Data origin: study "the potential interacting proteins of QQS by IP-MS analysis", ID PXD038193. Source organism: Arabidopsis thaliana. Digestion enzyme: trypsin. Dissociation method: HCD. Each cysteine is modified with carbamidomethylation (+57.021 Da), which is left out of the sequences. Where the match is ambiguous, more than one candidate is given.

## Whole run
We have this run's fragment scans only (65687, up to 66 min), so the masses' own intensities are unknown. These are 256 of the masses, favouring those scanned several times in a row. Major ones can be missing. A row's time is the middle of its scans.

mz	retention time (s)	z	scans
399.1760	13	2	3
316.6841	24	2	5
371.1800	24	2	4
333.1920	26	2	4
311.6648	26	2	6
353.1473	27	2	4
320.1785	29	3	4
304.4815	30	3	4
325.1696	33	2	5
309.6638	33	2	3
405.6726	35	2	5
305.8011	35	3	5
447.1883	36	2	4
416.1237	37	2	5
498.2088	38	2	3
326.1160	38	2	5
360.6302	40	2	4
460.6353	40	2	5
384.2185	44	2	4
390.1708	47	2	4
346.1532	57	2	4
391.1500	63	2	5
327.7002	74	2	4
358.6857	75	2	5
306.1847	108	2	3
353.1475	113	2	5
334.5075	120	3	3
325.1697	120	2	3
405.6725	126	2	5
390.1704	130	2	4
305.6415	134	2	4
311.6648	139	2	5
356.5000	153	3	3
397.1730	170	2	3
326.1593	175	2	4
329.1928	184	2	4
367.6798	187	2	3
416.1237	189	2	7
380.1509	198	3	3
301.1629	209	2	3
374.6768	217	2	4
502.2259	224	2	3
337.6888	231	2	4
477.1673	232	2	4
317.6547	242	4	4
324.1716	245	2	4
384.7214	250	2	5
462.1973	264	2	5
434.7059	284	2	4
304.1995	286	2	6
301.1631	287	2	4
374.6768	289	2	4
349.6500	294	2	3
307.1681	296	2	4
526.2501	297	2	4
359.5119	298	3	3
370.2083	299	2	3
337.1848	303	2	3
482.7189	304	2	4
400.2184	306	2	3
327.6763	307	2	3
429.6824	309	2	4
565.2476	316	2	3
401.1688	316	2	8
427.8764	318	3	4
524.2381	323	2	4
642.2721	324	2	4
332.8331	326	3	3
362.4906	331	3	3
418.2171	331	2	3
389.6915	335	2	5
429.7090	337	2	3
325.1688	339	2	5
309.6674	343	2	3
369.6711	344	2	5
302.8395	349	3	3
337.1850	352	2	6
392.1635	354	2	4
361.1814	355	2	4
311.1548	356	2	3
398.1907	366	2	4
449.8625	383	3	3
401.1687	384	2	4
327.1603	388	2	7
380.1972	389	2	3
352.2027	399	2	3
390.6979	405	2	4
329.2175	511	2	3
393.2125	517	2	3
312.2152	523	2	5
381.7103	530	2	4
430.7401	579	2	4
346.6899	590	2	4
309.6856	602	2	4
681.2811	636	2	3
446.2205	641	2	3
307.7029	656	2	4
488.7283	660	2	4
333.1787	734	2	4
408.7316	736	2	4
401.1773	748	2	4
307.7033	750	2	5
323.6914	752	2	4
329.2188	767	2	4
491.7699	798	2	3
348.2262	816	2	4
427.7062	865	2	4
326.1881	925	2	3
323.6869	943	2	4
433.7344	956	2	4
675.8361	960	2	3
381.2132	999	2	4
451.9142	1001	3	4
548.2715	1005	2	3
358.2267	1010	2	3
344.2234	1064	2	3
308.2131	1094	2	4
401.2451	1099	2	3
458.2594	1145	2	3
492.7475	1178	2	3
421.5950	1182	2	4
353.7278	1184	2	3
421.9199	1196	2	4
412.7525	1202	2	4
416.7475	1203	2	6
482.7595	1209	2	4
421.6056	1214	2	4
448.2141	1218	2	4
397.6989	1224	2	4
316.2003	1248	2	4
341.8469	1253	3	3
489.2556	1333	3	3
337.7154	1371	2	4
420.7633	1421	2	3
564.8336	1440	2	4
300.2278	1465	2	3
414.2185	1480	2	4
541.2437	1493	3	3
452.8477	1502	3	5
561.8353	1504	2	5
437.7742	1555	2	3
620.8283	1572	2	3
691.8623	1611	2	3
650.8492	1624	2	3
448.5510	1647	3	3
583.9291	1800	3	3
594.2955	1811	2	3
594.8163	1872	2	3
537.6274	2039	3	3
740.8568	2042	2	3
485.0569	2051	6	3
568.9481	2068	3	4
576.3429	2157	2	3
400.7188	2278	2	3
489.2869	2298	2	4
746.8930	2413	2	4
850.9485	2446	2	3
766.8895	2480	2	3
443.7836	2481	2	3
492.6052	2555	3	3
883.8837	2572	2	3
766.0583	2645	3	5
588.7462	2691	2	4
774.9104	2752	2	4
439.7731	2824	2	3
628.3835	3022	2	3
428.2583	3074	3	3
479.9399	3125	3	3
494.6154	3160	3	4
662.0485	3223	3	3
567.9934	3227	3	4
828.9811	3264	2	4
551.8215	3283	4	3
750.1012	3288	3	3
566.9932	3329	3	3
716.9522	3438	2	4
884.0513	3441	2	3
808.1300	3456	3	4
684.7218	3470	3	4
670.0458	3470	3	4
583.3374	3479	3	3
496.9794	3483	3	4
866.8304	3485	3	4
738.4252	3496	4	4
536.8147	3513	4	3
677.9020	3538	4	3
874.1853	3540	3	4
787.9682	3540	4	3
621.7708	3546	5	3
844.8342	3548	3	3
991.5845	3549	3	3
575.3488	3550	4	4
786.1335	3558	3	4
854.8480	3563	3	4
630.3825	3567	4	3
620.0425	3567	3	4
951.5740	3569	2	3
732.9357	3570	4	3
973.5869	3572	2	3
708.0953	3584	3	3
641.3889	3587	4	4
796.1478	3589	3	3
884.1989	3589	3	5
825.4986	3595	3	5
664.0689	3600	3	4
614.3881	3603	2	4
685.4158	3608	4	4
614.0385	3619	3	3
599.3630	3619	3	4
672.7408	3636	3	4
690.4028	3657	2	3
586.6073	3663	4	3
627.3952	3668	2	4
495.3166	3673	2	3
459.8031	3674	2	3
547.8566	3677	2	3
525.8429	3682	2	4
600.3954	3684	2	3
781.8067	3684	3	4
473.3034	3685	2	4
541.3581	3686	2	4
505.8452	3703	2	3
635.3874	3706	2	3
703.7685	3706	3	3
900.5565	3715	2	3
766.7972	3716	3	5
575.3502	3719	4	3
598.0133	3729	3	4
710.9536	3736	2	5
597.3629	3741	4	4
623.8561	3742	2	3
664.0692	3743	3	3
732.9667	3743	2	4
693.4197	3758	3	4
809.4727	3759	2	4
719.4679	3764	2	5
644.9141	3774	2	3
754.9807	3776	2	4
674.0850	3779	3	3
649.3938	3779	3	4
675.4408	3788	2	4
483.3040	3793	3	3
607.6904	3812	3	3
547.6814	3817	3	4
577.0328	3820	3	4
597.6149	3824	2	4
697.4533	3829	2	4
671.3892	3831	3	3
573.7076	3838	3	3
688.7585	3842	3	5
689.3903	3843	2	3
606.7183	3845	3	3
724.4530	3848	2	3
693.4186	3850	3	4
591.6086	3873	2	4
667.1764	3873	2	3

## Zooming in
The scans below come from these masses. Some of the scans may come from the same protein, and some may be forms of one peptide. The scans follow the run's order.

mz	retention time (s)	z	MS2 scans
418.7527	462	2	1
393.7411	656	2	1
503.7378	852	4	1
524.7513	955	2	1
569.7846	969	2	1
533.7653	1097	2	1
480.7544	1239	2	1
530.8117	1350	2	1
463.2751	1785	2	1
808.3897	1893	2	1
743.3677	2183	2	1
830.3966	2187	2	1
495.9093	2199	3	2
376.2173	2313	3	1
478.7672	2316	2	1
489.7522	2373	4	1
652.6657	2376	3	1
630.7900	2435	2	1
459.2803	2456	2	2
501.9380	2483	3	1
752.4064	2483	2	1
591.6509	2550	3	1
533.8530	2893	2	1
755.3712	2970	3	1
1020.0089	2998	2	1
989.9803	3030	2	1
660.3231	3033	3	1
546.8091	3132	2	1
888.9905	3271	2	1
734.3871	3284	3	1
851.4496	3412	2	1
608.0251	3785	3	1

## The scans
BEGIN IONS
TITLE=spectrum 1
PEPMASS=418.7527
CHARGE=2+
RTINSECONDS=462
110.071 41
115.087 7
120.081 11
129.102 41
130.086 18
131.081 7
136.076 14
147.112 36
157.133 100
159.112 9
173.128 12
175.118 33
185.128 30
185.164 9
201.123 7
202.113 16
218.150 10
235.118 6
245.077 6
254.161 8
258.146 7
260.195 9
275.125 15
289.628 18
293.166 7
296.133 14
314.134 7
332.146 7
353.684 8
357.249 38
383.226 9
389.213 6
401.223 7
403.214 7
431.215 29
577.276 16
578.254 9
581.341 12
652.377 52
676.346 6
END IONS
Leading candidate: ALASHPIK
Certainty: firm, 99%
Source protein: Putative 4-hydroxy-4-methyl-2-oxoglutarate aldolase 2 (At5g16450, Q9FFE0) (or a close relative)
Explained peaks: 110.07 imm. H, 129.10 y1-H2O, 130.09 y1-NH3, 147.11 y1, 157.13 a2, 185.13 b2, 235.12 internal-HP, 260.20 y2, 296.13 internal-ASH, 357.25 y3, 581.34 y5, 652.38 y6
Another precursor seems to contribute: HHGVM[Oxidation]VGMNQK, charge 3, m/z 418.53; its peaks: 275.13 b2, 332.15 b3, 389.21 y3, 431.22 b4, 577.28 y5, 676.35 y6

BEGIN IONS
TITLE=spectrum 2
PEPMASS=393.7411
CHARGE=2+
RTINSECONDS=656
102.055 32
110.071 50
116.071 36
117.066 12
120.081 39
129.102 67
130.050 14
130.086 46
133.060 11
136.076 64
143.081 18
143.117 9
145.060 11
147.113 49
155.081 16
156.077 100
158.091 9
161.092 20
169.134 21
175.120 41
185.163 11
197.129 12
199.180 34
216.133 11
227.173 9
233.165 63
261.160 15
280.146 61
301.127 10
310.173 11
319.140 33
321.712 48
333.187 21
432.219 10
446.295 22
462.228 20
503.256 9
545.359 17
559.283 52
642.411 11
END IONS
Leading candidate: SGPVVTVK
Certainty: firm, 98%
Source protein: Putative 4-hydroxy-4-methyl-2-oxoglutarate aldolase 2 (At5g16450, Q9FFE0) (or a close relative)
Explained peaks: 117.07 a2, 129.10 y1-H2O, 130.09 y1-NH3, 145.06 b2, 147.11 y1, 321.71 y6 2+, 446.30 y4, 545.36 y5, 642.41 y6

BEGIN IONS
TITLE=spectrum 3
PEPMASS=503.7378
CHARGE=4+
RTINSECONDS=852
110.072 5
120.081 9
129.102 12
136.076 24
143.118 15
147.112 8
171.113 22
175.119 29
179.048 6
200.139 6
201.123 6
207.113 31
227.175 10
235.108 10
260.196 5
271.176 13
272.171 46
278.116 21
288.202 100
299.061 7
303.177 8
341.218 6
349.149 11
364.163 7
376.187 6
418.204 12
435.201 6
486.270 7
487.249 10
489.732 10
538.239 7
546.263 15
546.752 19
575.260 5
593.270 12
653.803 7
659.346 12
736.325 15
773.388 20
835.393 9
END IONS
Leading candidate: VGVHHYNGNNVDLGTACGK
Certainty: good, 90%
Source protein: Large ribosomal subunit protein eL30y (RPL30B, Q8VZ19)
Explained peaks: 110.07 imm. H, 129.10 a2, 136.08 imm. Y, 147.11 y1, 364.16 y3, 435.20 y4, 489.73 b9 2+, 538.24 b10-NH3 2+, 546.75 b10 2+, 575.26 y6-H2O, 593.27 y6, 653.80 b12 2+
Another precursor seems to contribute: AYNLQDAGR, charge 2, m/z 504.25; its peaks: 175.12 y1, 235.11 b2, 303.18 y3, 349.15 b3, 418.20 y4, 546.26 y5, 659.35 y6, 773.39 y7

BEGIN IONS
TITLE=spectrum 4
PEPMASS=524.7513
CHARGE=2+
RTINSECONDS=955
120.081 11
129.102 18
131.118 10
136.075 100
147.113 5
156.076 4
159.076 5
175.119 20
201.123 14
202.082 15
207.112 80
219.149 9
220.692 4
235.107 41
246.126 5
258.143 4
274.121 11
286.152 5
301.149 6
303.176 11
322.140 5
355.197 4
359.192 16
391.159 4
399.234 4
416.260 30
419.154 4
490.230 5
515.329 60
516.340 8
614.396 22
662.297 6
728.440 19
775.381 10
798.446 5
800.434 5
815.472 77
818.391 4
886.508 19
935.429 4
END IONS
Leading candidate: LCLTSDPDK
Certainty: good, 90%
Source protein: C2 domain-containing protein (Q9FJ58)
Explained peaks: 129.10 y1-H2O, 147.11 y1, 246.13 a2, 274.12 b2, 359.19 y3, 662.30 y6, 775.38 y7

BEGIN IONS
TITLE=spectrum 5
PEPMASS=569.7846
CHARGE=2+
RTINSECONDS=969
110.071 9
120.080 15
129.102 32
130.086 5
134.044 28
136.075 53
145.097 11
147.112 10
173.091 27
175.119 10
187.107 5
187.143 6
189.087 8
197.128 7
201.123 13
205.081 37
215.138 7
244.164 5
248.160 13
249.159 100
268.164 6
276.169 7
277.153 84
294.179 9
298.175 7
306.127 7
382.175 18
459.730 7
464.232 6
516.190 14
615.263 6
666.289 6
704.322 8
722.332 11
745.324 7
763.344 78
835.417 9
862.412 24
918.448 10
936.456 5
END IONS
Leading candidate: YIVPSDTDTK
Certainty: firm, 99%
Source protein: Serine/threonine protein phosphatase 2A 57 kDa regulatory subunit B' alpha isoform (B'ALPHA, O04375)
Explained peaks: 129.10 y1-H2O, 130.09 y1-NH3, 136.08 imm. Y, 147.11 y1, 197.13 internal-VP, 248.16 y2, 249.16 a2, 277.15 b2, 382.18 y7 2+, 464.23 y4, 516.19 internal-PSDTD, 666.29 y6, 763.34 y7, 862.41 y8

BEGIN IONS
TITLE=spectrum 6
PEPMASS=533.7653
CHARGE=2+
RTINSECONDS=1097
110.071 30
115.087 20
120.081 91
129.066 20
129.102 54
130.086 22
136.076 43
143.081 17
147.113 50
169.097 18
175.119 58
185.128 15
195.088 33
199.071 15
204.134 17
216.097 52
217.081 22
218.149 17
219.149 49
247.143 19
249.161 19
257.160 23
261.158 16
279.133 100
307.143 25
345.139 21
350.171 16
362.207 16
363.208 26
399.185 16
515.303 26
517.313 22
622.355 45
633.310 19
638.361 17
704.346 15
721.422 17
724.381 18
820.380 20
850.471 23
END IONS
Leading candidate: FVASPMTDAK
Certainty: good, 90%
Source protein: Serine/threonine protein phosphatase 2A 59 kDa regulatory subunit B' gamma isoform (B'GAMMA, Q8RW96) (or a close relative)
Explained peaks: 120.08 imm. F, 129.10 y1-H2O, 130.09 y1-NH3, 147.11 y1, 218.15 y2, 219.15 a2, 247.14 b2, 633.31 b6, 820.38 y8

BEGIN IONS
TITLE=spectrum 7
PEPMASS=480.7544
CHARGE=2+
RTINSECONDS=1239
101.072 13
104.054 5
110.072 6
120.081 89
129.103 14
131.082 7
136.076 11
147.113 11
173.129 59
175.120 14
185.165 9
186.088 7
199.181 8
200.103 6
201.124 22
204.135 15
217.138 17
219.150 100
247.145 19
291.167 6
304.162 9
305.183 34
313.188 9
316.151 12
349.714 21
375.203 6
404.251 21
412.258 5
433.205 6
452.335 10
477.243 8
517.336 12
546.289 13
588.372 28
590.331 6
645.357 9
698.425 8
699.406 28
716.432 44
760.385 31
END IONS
Leading candidate: SLDVIEER
Certainty: firm, 99%
Source protein: Trafficking protein particle complex subunit 2-like protein (At2g20930, A0A178VLL4)
Explained peaks: 173.13 a2, 175.12 y1, 201.12 b2, 304.16 y2, 316.15 b3, 433.21 y3, 546.29 y4, 645.36 y5, 760.39 y6

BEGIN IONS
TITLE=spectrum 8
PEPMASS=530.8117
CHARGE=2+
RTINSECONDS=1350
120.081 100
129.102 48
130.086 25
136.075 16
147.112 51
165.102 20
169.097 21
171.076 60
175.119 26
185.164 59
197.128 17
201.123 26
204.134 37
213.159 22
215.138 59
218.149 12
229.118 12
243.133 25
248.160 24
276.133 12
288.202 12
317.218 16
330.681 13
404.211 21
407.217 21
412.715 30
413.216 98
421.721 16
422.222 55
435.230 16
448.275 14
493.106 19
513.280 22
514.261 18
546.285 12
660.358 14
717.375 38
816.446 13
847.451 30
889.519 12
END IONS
Leading candidate: FQQAVGVLAK
Certainty: fair, 65%
Not ruled out: LVTSLVNDAK via the M+1 peak (speculative, 10%)
Different peptides fit this precursor.
Source protein: Uncharacterized protein (Q9FMY0), if the peptide is right
Explained peaks (best match): 120.08 imm. F, 129.10 y1-H2O, 130.09 y1-NH3, 147.11 y1, 201.12 y2-NH3, 218.15 y2, 276.13 b2
Another precursor seems to contribute: ELVGPDLSTK, charge 2, m/z 529.79; its peaks: 243.13 b2, 248.16 y2, 448.28 y4, 660.36 y6, 717.38 y7, 816.45 y8

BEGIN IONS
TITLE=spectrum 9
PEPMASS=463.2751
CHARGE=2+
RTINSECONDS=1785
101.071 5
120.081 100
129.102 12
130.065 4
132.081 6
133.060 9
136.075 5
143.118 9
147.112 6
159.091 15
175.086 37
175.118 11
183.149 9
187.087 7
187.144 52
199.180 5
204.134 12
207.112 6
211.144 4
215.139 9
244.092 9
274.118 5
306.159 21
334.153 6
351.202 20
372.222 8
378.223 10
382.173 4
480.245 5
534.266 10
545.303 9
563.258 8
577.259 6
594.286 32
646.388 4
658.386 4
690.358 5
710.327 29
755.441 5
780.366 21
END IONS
Leading candidate: AVPLDALAR
Certainty: good, 90%
Source protein: Protein AUXIN SIGNALING F-BOX 2 (AFB2, Q9LW29) (or a close relative)
Explained peaks: 143.12 a2, 175.12 y1, 378.22 y7 2+, 545.30 y5, 658.39 y6, 755.44 y7
Another precursor seems to contribute: FWNEFGK, charge 2, m/z 464.22; its peaks: 147.11 y1, 204.13 y2, 334.15 b2, 351.20 y3, 480.25 y4, 594.29 y5, 780.37 y6

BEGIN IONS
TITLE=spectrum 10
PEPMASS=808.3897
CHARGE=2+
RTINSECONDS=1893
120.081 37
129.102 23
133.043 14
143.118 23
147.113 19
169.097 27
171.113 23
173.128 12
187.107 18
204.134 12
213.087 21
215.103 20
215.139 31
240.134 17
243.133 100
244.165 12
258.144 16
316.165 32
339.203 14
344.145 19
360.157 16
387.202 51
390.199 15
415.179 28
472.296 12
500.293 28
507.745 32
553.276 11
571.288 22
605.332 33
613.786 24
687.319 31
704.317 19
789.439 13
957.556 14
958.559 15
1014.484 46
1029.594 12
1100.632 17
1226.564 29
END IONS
Leading candidate: IEFPDPNVANENEK
Certainty: good, 90%
Source protein: C2 domain-containing protein (Q9FJ58)
Explained peaks: 120.08 imm. F, 129.10 y1-H2O, 143.12 internal-VA-CO, 147.11 y1, 171.11 internal-VA, 213.09 internal-PD, 215.14 a2, 243.13 b2, 258.14 y2-H2O, 360.16 internal-FPD, 390.20 b3, 507.75 y9 2+, 613.79 y11 2+, 687.32 y12 2+, 704.32 y6, 1014.48 y9, 1226.56 b11

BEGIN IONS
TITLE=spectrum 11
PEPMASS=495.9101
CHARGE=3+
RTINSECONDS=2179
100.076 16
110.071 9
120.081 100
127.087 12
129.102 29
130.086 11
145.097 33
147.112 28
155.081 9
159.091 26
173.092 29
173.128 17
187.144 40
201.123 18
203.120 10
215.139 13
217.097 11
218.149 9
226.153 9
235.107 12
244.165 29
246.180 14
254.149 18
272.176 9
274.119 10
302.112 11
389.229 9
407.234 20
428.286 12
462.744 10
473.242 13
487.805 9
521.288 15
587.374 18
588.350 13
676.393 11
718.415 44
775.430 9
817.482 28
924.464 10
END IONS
Leading candidate: FDWLCQTYKPK
Certainty: good, 90%
Source protein: Obg-like ATPase 1 (YchF1, Q9SA73)
Explained peaks: 120.08 imm. F, 129.10 y1-H2O, 130.09 y1-NH3, 147.11 y1, 159.09 imm. W, 226.15 y2-H2O, 235.11 a2, 244.17 y2, 924.46 y7

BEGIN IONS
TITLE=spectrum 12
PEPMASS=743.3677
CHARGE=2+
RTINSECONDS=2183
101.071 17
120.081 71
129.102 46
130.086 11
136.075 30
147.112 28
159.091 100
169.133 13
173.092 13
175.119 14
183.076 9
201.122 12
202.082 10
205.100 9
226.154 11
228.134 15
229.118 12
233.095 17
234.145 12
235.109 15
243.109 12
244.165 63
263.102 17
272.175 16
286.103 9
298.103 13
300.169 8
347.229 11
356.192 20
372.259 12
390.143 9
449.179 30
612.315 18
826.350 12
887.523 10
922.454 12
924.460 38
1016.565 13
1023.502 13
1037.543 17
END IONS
Same neutral mass as scan 11, at another charge and at about the same time. Shared peaks include that scan's y1, y2 and y7.
Leading candidate: FDWLCQTYKPK
Certainty: firm, 99%
Source protein: Obg-like ATPase 1 (YchF1, Q9SA73)
Explained peaks: 101.07 imm. Q, 120.08 imm. F, 129.10 y1-H2O, 130.09 y1-NH3, 136.08 imm. Y, 147.11 y1, 159.09 imm. W, 226.15 y2-H2O, 235.11 a2, 244.17 y2, 263.10 b2, 272.18 internal-WL-CO, 300.17 internal-WL, 372.26 y3, 390.14 internal-CQT, 449.18 b3, 612.32 y9 2+, 924.46 y7, 1037.54 y8

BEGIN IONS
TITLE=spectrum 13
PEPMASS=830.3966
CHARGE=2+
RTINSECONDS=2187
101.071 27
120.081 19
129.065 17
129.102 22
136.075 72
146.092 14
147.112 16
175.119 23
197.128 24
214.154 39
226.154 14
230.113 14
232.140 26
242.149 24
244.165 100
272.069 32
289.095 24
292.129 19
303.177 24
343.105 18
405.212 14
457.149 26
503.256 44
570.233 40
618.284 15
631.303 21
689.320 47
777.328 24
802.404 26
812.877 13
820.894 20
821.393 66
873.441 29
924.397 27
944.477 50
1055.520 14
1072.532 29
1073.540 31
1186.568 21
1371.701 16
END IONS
Leading candidate: QCANLQAAIADAEQR via the M+1 peak
Certainty: good, 90%
Source protein: Keratin, type II cytoskeletal 6A (KRT6A, P02538, Homo sapiens) (or a close relative), a common contaminant
Explained peaks: 101.07 a1, 175.12 y1, 214.15 internal-LQ-CO, 242.15 internal-LQ, 272.07 b2-NH3, 289.10 b2, 303.18 y2, 343.11 b3-NH3, 457.15 b4-NH3, 503.26 y4, 570.23 b5-NH3, 618.28 y5, 689.32 y6, 802.40 y7, 820.89 parent-H2O 2+, 821.39 parent-H2O 2+ M+1, 873.44 y8, 944.48 y9, 1072.53 y10, 1073.54 y10 M+1

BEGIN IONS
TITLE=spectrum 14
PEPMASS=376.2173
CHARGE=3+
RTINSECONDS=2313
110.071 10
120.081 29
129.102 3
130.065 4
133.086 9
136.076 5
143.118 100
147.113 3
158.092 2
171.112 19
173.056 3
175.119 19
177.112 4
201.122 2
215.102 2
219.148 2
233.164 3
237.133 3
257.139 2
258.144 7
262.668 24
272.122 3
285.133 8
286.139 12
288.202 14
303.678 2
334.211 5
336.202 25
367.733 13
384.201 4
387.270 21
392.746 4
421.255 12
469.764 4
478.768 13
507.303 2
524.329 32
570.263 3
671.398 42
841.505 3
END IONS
Leading candidate: AVDGIFHVLR
Certainty: firm, 99%
Source protein: Obg-like ATPase 1 (YchF1, Q9SA73)
Explained peaks: 110.07 imm. H, 120.08 imm. F, 143.12 a2, 158.09 y1-NH3, 171.11 b2, 173.06 internal-DG, 175.12 y1, 215.10 internal-VD, 237.13 internal-HV, 257.14 internal-FH-CO, 258.14 a3, 262.67 y4 2+, 272.12 internal-VDG, 285.13 internal-FH, 286.14 b3, 288.20 y2, 336.20 y5 2+, 384.20 internal-FHV, 387.27 y3, 392.75 y6 2+, 421.26 y7 2+, 469.76 y8-H2O 2+, 478.77 y8 2+, 507.30 y4-NH3, 524.33 y4, 671.40 y5, 841.51 y7

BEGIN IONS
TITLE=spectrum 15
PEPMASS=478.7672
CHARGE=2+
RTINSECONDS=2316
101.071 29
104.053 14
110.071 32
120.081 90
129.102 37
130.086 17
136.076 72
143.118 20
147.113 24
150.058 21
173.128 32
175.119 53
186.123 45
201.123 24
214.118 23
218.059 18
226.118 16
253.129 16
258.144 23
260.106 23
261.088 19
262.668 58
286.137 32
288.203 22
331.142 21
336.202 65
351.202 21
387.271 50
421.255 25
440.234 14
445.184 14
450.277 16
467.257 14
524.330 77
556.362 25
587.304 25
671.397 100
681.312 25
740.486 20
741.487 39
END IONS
Against scan 14, this peptide measures about 170.11 Da lighter. Recurring here: that scan's y1, y2, y3, y4, y4 2+, y5, y5 2+ and y7 2+.
Leading candidate: DGIFHVLR
Certainty: firm, 99%
Source protein: Obg-like ATPase 1 (YchF1, Q9SA73)
Explained peaks: 110.07 imm. H, 120.08 imm. F, 175.12 y1, 258.14 a3, 262.67 y4 2+, 286.14 b3, 288.20 y2, 336.20 y5 2+, 387.27 y3, 421.26 y7 2+, 524.33 y4, 671.40 y5

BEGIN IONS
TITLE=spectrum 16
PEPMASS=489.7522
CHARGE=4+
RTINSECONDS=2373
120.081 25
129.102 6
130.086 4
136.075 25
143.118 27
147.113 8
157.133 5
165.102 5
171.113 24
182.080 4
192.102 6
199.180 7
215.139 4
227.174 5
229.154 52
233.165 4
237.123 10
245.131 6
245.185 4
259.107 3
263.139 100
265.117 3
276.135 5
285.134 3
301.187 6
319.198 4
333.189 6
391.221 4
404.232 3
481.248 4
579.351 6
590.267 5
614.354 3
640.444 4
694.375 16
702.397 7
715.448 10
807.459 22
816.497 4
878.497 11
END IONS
Leading candidate: FHAAYVDAVSNPFHVPGK
Certainty: good, 90%
Source protein: Trafficking protein particle complex subunit 2-like protein (At2g20930, A0A178VLL4)
Explained peaks: 120.08 imm. F, 129.10 y1-H2O, 130.09 y1-NH3, 136.08 imm. Y, 147.11 y1, 285.13 b2, 301.19 y3, 391.22 y7 2+, 590.27 b5

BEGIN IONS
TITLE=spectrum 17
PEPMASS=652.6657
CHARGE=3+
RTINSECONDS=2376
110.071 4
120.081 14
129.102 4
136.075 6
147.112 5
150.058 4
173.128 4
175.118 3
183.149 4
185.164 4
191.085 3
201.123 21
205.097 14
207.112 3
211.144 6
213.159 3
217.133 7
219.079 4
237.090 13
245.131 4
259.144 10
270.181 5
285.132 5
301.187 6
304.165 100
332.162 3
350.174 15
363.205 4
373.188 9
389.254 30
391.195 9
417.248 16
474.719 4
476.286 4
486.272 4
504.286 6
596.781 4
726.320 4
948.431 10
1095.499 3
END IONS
Same neutral mass as scan 16, at another charge and at about the same time. Shared peaks include that scan's b2, y1 and y3.
Leading candidate: FHAAYVDAVSNPFHVPGK
Certainty: tentative, 60%
Source protein: Trafficking protein particle complex subunit 2-like protein (At2g20930, A0A178VLL4), if the peptide is right
Explained peaks: 110.07 imm. H, 120.08 imm. F, 129.10 y1-H2O, 136.08 imm. Y, 147.11 y1, 285.13 b2, 301.19 y3

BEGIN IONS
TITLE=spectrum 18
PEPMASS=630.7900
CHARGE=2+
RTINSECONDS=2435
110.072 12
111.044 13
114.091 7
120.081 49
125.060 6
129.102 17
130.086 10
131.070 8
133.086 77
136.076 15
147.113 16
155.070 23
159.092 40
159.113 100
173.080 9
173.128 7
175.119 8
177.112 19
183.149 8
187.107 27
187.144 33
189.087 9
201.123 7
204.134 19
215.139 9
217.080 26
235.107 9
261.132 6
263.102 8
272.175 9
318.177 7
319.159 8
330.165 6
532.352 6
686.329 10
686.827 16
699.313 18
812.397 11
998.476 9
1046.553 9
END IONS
Compared with scan 12, this peptide measures about 225.16 Da lighter. Recurring here: scan 12's b2 and y1. Shifted by that mass: scan 12's y7 to 699.31 (y5 here), y8 to 812.40 (y6 here).
Leading candidate: FDWLCQTYK
Certainty: good, 85%
Source protein: Obg-like ATPase 1 (YchF1, Q9SA73)
Explained peaks: 120.08 imm. F, 129.10 y1-H2O, 130.09 y1-NH3, 136.08 imm. Y, 147.11 y1, 159.09 imm. W, 235.11 a2, 263.10 b2, 699.31 y5, 812.40 y6, 998.48 y7

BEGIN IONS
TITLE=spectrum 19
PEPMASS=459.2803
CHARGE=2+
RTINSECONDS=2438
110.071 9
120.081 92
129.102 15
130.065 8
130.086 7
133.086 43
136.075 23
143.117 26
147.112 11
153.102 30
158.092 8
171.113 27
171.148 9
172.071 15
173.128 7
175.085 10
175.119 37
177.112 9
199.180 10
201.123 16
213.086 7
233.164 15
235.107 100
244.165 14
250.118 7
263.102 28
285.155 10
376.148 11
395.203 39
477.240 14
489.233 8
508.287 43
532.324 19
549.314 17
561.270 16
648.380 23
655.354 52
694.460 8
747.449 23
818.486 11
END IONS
Leading candidate: VAVVNLFR
Certainty: firm, 99%
Source protein: Serine/threonine protein phosphatase 2A 59 kDa regulatory subunit B' gamma isoform (B'GAMMA, Q8RW96)
Explained peaks: 120.08 imm. F, 143.12 a2, 153.10 b2-H2O, 158.09 y1-NH3, 171.11 b2, 175.12 y1, 549.31 y4, 648.38 y5, 747.45 y6, 818.49 y7

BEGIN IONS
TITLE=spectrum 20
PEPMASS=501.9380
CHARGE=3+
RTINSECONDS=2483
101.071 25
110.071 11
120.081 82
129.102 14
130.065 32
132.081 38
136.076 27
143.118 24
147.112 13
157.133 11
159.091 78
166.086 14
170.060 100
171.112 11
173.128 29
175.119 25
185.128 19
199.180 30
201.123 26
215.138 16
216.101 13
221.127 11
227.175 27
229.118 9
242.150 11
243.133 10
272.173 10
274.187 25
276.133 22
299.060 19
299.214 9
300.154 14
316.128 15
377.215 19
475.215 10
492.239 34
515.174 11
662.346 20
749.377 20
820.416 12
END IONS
Leading candidate: VTALDLAASGIDTTR
Certainty: firm, 99%
Source protein: Methylesterase 2 (MES2, O80476)
Explained peaks: 173.13 a2, 175.12 y1, 201.12 b2, 300.15 internal-ALD, 377.22 y3, 475.22 y4-NH3, 492.24 y4, 662.35 y6, 749.38 y7, 820.42 y8

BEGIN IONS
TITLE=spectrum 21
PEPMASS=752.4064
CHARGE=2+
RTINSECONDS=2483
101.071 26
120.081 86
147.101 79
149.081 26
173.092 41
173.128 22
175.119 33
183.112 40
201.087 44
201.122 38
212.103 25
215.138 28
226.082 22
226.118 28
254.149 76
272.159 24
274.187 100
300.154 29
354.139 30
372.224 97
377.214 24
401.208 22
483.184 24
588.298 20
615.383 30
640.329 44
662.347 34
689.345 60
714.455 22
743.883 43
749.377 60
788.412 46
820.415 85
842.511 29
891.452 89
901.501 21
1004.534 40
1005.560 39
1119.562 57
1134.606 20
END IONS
Same neutral mass as scan 20, at another charge and at about the same time. Shared peaks include scan 20's b2, y1, y3, y6, y7 and y8.
Leading candidate: VTALDLAASGIDTTR
Certainty: firm, 99%
Source protein: Methylesterase 2 (MES2, O80476)
Explained peaks: 173.09 internal-TA, 173.13 a2, 175.12 y1, 183.11 b2-H2O, 201.12 b2, 254.15 b3-H2O, 272.16 b3, 300.15 internal-ALD, 377.21 y3, 588.30 y5-NH3, 662.35 y6, 743.88 parent-NH3 2+, 749.38 y7, 820.42 y8, 891.45 y9, 1004.53 y10, 1119.56 y11
Another precursor seems to contribute: AEEAINHLGADSFLVTTDPQK, charge 3, m/z 752.71; its peaks: 201.09 b2, 372.22 y3, 689.35 y6, 788.41 y7, 901.50 y8

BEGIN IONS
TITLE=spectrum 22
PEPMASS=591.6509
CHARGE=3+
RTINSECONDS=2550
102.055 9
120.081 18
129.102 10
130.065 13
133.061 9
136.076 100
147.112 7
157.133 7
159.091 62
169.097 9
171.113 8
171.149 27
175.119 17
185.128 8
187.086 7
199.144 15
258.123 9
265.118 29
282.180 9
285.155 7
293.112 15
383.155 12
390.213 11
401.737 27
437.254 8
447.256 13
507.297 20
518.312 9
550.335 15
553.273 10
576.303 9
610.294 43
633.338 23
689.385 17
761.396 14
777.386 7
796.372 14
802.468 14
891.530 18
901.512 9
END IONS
Leading candidate: VSHLLPTTYQDMIVR
Certainty: good, 90%
Source protein: hypothetical protein (AT9943_LOCUS20905, A0A7G2FFI5)
Explained peaks: 136.08 imm. Y, 169.10 b2-H2O, 175.12 y1, 437.25 b4, 518.31 y4, 550.34 b5, 633.34 y5, 761.40 y6

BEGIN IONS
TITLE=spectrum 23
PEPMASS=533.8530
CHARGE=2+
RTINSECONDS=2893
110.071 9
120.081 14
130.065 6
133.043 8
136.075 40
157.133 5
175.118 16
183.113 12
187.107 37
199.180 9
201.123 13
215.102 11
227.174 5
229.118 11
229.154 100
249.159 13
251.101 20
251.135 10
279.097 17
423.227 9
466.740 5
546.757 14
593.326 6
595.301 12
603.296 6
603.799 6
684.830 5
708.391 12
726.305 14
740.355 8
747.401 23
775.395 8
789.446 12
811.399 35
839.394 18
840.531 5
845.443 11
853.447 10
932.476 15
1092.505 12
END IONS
Leading candidate: none found

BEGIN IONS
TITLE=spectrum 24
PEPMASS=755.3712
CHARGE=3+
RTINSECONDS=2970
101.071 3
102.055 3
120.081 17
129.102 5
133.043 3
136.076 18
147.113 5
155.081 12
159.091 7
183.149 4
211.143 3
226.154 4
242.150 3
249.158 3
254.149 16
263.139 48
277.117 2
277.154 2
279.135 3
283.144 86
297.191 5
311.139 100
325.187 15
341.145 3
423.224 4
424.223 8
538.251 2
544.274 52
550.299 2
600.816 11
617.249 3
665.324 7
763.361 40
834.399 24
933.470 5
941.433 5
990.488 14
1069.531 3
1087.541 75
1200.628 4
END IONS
Leading candidate: not identified

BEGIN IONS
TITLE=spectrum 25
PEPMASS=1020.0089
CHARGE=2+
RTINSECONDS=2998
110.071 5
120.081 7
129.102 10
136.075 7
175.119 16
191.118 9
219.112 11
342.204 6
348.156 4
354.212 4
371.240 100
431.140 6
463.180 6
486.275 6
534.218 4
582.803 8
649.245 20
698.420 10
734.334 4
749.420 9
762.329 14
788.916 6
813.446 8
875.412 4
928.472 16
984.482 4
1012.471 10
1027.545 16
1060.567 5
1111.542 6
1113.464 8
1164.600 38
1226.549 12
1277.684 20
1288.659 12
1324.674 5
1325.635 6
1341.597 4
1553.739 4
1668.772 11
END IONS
Leading candidate: AFEDADIIHVDDIVDPVR
Certainty: firm, 99%
Source protein: Obg-like ATPase 1 (YchF1, Q9SA73)
Explained peaks: 110.07 imm. H, 120.08 imm. F, 175.12 y1, 191.12 a2, 219.11 b2, 342.20 internal-DII, 348.16 b3, 354.21 y3-NH3, 371.24 y3, 431.14 internal-EDAD, 463.18 b4, 534.22 b5, 582.80 y10 2+, 649.25 b6, 698.42 y6, 734.33 a7, 762.33 b7, 788.92 y14 2+, 813.45 y7, 875.41 b8, 928.47 y8, 984.48 y17 2+, 1012.47 b9, 1027.55 y9, 1111.54 b10, 1164.60 y10, 1277.68 y11, 1341.60 b12, 1553.74 b14, 1668.77 b15

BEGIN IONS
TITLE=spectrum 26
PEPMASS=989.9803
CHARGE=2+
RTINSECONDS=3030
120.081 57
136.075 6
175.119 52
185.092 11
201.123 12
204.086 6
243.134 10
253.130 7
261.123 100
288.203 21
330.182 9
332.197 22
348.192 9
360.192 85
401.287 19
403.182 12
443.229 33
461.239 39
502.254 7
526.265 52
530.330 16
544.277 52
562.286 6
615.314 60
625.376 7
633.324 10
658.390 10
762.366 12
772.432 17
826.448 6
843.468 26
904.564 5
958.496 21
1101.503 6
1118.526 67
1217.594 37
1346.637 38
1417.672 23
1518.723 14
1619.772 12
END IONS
Leading candidate: [Acetyl]-AFVTTAEVCDANQELIR
Certainty: firm, 99%
Source protein: Putative 4-hydroxy-4-methyl-2-oxoglutarate aldolase 2 (At5g16450, Q9FFE0)
Explained peaks: 120.08 imm. F, 175.12 y1, 201.12 internal-VT, 243.13 internal-EL, 261.12 b2, 288.20 y2, 330.18 internal-FVT-H2O, 332.20 a3, 348.19 internal-FVT, 360.19 b3, 401.29 y3, 403.18 internal-TTAE, 443.23 b4-H2O, 461.24 b4, 530.33 y4, 544.28 b5-H2O, 562.29 b5, 615.31 b6-H2O, 633.32 b6, 658.39 y5, 762.37 b7, 772.43 y6, 826.45 y7-NH3, 843.47 y7, 958.50 y8, 1101.50 y9-NH3, 1118.53 y9, 1217.59 y10, 1346.64 y11, 1417.67 y12, 1518.72 y13, 1619.77 y14

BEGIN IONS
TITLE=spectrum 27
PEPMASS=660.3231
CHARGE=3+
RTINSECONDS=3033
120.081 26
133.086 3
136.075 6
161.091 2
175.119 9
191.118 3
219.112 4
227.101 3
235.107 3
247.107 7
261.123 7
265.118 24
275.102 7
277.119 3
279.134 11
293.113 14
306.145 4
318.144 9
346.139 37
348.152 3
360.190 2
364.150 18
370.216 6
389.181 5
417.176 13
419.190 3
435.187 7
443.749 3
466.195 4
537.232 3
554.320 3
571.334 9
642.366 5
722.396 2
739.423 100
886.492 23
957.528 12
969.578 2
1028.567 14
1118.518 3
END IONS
The same neutral mass as scan 26, at another charge and at about the same time. Shared peaks include scan 26's b2, b3, y1 and y9.
Leading candidate: [Acetyl]-AFVTTAEVCDANQELIR
Certainty: good, 90%
Source protein: Putative 4-hydroxy-4-methyl-2-oxoglutarate aldolase 2 (At5g16450, Q9FFE0)
Explained peaks: 120.08 imm. F, 175.12 y1, 261.12 b2, 360.19 b3, 1118.52 y9
Another precursor seems to contribute: EYAAFPAPWLR, charge 2, m/z 660.84; its peaks: 293.11 b2, 364.15 b3, 435.19 b4, 571.33 y4, 739.42 y6, 886.49 y7, 957.53 y8, 1028.57 y9

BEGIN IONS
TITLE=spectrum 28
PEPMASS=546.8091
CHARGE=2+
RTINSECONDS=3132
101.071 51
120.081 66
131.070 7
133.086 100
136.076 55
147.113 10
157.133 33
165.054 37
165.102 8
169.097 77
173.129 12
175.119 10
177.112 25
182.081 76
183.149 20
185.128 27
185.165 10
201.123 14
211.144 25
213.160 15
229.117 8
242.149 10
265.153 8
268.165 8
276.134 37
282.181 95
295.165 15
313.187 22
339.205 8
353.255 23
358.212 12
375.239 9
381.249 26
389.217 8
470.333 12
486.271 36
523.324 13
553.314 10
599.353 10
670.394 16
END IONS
Leading candidate: ALQPIFQIY
Certainty: firm, 99%
Source protein: Putative 4-hydroxy-4-methyl-2-oxoglutarate aldolase 2 (At5g16450, Q9FFE0)
Explained peaks: 101.07 imm. Q, 120.08 imm. F, 136.08 imm. Y, 157.13 a2, 182.08 y1, 185.13 b2, 295.17 y2, 313.19 b3, 339.21 internal-LQP, 358.21 internal-PIF, 389.22 internal-IFQ, 486.27 internal-QPIF, 523.32 b5, 599.35 internal-PIFQI, 670.39 b6

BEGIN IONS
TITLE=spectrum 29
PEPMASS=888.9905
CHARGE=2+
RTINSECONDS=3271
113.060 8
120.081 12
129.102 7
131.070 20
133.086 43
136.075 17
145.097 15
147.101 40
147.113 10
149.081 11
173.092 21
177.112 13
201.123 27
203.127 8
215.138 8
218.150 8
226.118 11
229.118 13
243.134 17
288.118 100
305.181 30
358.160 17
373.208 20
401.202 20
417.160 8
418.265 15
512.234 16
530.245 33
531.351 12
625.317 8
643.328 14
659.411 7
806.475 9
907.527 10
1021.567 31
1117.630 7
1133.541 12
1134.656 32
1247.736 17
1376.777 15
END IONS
Leading candidate: TADIEILNTFQLLSAK
Certainty: firm, 99%
Source protein: Obg-like ATPase 1 (YchF1, Q9SA73)
Explained peaks: 120.08 imm. F, 129.10 y1-H2O, 145.10 a2, 147.11 y1, 173.09 b2, 201.12 y2-NH3, 215.14 internal-IE-CO, 218.15 y2, 229.12 internal-DI, 243.13 internal-IE, 288.12 b3, 305.18 y3, 358.16 internal-DIE, 373.21 a4, 401.20 b4, 418.27 y4, 512.23 b5-H2O, 530.25 b5, 531.35 y5, 625.32 b6-H2O, 643.33 b6, 659.41 y6, 806.48 y7, 907.53 y8, 1021.57 y9, 1117.63 y10-NH3, 1134.66 y10, 1247.74 y11, 1376.78 y12

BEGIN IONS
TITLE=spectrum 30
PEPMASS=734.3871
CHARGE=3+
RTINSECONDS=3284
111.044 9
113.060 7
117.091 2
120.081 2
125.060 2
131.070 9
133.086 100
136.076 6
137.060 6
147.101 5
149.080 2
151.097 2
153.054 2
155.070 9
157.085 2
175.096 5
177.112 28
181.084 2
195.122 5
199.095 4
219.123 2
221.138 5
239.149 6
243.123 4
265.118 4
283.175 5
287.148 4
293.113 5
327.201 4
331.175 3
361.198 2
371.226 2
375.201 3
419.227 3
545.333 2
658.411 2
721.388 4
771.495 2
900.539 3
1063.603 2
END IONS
Leading candidate: SGTTLNEAFLGLLYPTVNYK
Certainty: tentative, 60%
Source protein: Trafficking protein particle complex subunit 2-like protein (At2g20930, A0A178VLL4), if the peptide is right
Explained peaks: 120.08 imm. F, 136.08 imm. Y, 361.20 y6 2+, 721.39 y6

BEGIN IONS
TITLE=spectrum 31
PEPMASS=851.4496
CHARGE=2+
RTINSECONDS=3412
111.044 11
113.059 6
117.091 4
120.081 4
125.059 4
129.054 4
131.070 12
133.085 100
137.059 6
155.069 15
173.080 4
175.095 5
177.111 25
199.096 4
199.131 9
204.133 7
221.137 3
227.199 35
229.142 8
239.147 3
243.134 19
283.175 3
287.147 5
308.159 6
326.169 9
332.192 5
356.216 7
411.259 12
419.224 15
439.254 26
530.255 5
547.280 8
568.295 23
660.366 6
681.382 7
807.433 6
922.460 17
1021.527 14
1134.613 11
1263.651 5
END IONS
Leading candidate: [Gln->pyro-Glu]-QTLLELVDFIQSGAGK
Certainty: good, 90%
Source protein: Serine/threonine protein phosphatase 2A 57 kDa regulatory subunit B' alpha isoform (B'ALPHA, O04375)
Explained peaks: 120.08 imm. F, 204.13 y2, 308.16 b3-H2O, 326.17 b3, 332.19 y4, 356.22 internal-LLE, 411.26 a4, 419.22 y5, 439.25 b4, 530.26 y6-NH3, 547.28 y6, 568.30 b5, 660.37 y7, 681.38 b6, 807.43 y8, 922.46 y9, 1021.53 y10, 1134.61 y11, 1263.65 y12

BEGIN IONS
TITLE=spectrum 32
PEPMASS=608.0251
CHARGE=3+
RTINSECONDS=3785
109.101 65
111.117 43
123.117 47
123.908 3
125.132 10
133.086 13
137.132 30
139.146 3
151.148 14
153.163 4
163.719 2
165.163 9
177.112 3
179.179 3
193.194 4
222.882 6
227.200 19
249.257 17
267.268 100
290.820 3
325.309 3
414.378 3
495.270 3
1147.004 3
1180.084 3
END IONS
Leading candidate: no reliable match

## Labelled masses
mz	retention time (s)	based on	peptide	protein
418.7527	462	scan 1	ALASHPIK	At5g16450 (or a close relative)
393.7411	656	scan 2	SGPVVTVK	At5g16450 (or a close relative)
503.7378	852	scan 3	VGVHHYNGNNVDLGTACGK	RPL30B
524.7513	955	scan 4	LCLTSDPDK	C2 domain-containing protein (Q9FJ58)
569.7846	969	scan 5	YIVPSDTDTK	B'ALPHA
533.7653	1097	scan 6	FVASPMTDAK	B'GAMMA (or a close relative)
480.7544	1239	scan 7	SLDVIEER	Trafficking protein particle complex subunit 2-like protein (A0A178VLL4)
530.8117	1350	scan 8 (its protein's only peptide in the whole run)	FQQAVGVLAK (uncertain)	Uncharacterized protein (Q9FMY0), if the peptide is right (rests on one peptide)
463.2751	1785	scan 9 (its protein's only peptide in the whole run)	AVPLDALAR	AFB2 (or a close relative) (rests on one peptide)
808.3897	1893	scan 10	IEFPDPNVANENEK	C2 domain-containing protein (Q9FJ58)
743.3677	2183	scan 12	FDWLCQTYKPK	YchF1
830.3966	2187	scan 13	QCANLQAAIADAEQR via the M+1 peak	KRT6A of Homo sapiens (or a close relative), a contaminant
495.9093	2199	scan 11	FDWLCQTYKPK	YchF1
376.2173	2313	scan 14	AVDGIFHVLR	YchF1
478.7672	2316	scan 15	DGIFHVLR	YchF1
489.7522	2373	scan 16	FHAAYVDAVSNPFHVPGK	Trafficking protein particle complex subunit 2-like protein (A0A178VLL4)
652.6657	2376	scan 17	FHAAYVDAVSNPFHVPGK (uncertain)	Trafficking protein particle complex subunit 2-like protein (A0A178VLL4), if the peptide is right
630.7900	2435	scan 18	FDWLCQTYK	YchF1
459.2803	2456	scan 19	VAVVNLFR	B'GAMMA
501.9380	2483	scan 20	VTALDLAASGIDTTR	MES2
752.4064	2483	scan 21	VTALDLAASGIDTTR	MES2
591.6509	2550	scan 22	VSHLLPTTYQDMIVR	hypothetical protein (A0A7G2FFI5)
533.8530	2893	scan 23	no label	-
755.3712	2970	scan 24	no label	-
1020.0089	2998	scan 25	AFEDADIIHVDDIVDPVR	YchF1
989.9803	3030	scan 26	[Acetyl]-AFVTTAEVCDANQELIR	At5g16450
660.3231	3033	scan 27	[Acetyl]-AFVTTAEVCDANQELIR	At5g16450
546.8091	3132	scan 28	ALQPIFQIY	At5g16450
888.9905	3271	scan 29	TADIEILNTFQLLSAK	YchF1
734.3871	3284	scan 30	SGTTLNEAFLGLLYPTVNYK (uncertain)	Trafficking protein particle complex subunit 2-like protein (A0A178VLL4), if the peptide is right
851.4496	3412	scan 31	[Gln->pyro-Glu]-QTLLELVDFIQSGAGK	B'ALPHA
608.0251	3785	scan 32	no label	-

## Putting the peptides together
- Scans 1, 2, 26, 27 and 28: 4 peptides of Putative 4-hydroxy-4-methyl-2-oxoglutarate aldolase 2 (At5g16450, Q9FFE0). These scans cover residues 2-18, 24-32, 39-46 and 117-124 of its 166 residues. 2 of the peptides could also come from a close relative.
- Scans 4 and 10: 2 peptides of C2 domain-containing protein (Q9FJ58). These scans cover residues 112-120 and 251-264 of its 439 residues.
- Scans 5 and 31: 2 peptides of Serine/threonine protein phosphatase 2A 57 kDa regulatory subunit B' alpha isoform (B'ALPHA, O04375). These scans cover residues 115-130 and 190-199 of its 495 residues.
- Scans 6 and 19: 2 peptides of Serine/threonine protein phosphatase 2A 59 kDa regulatory subunit B' gamma isoform (B'GAMMA, Q8RW96). These scans cover residues 152-159 and 200-209 of its 522 residues. 1 of the peptides could also come from a close relative.
- Scans 7 and 16: 2 peptides of Trafficking protein particle complex subunit 2-like protein (At2g20930, A0A178VLL4). These scans cover residues 36-43 and 102-119 of its 140 residues. Scans 17 and 30 may belong here too.
- Scans 11, 12, 14, 15, 18, 25 and 29: 6 peptides of Obg-like ATPase 1 (YchF1, Q9SA73). These scans cover residues 73-83, 118-145 and 208-223 of its 394 residues.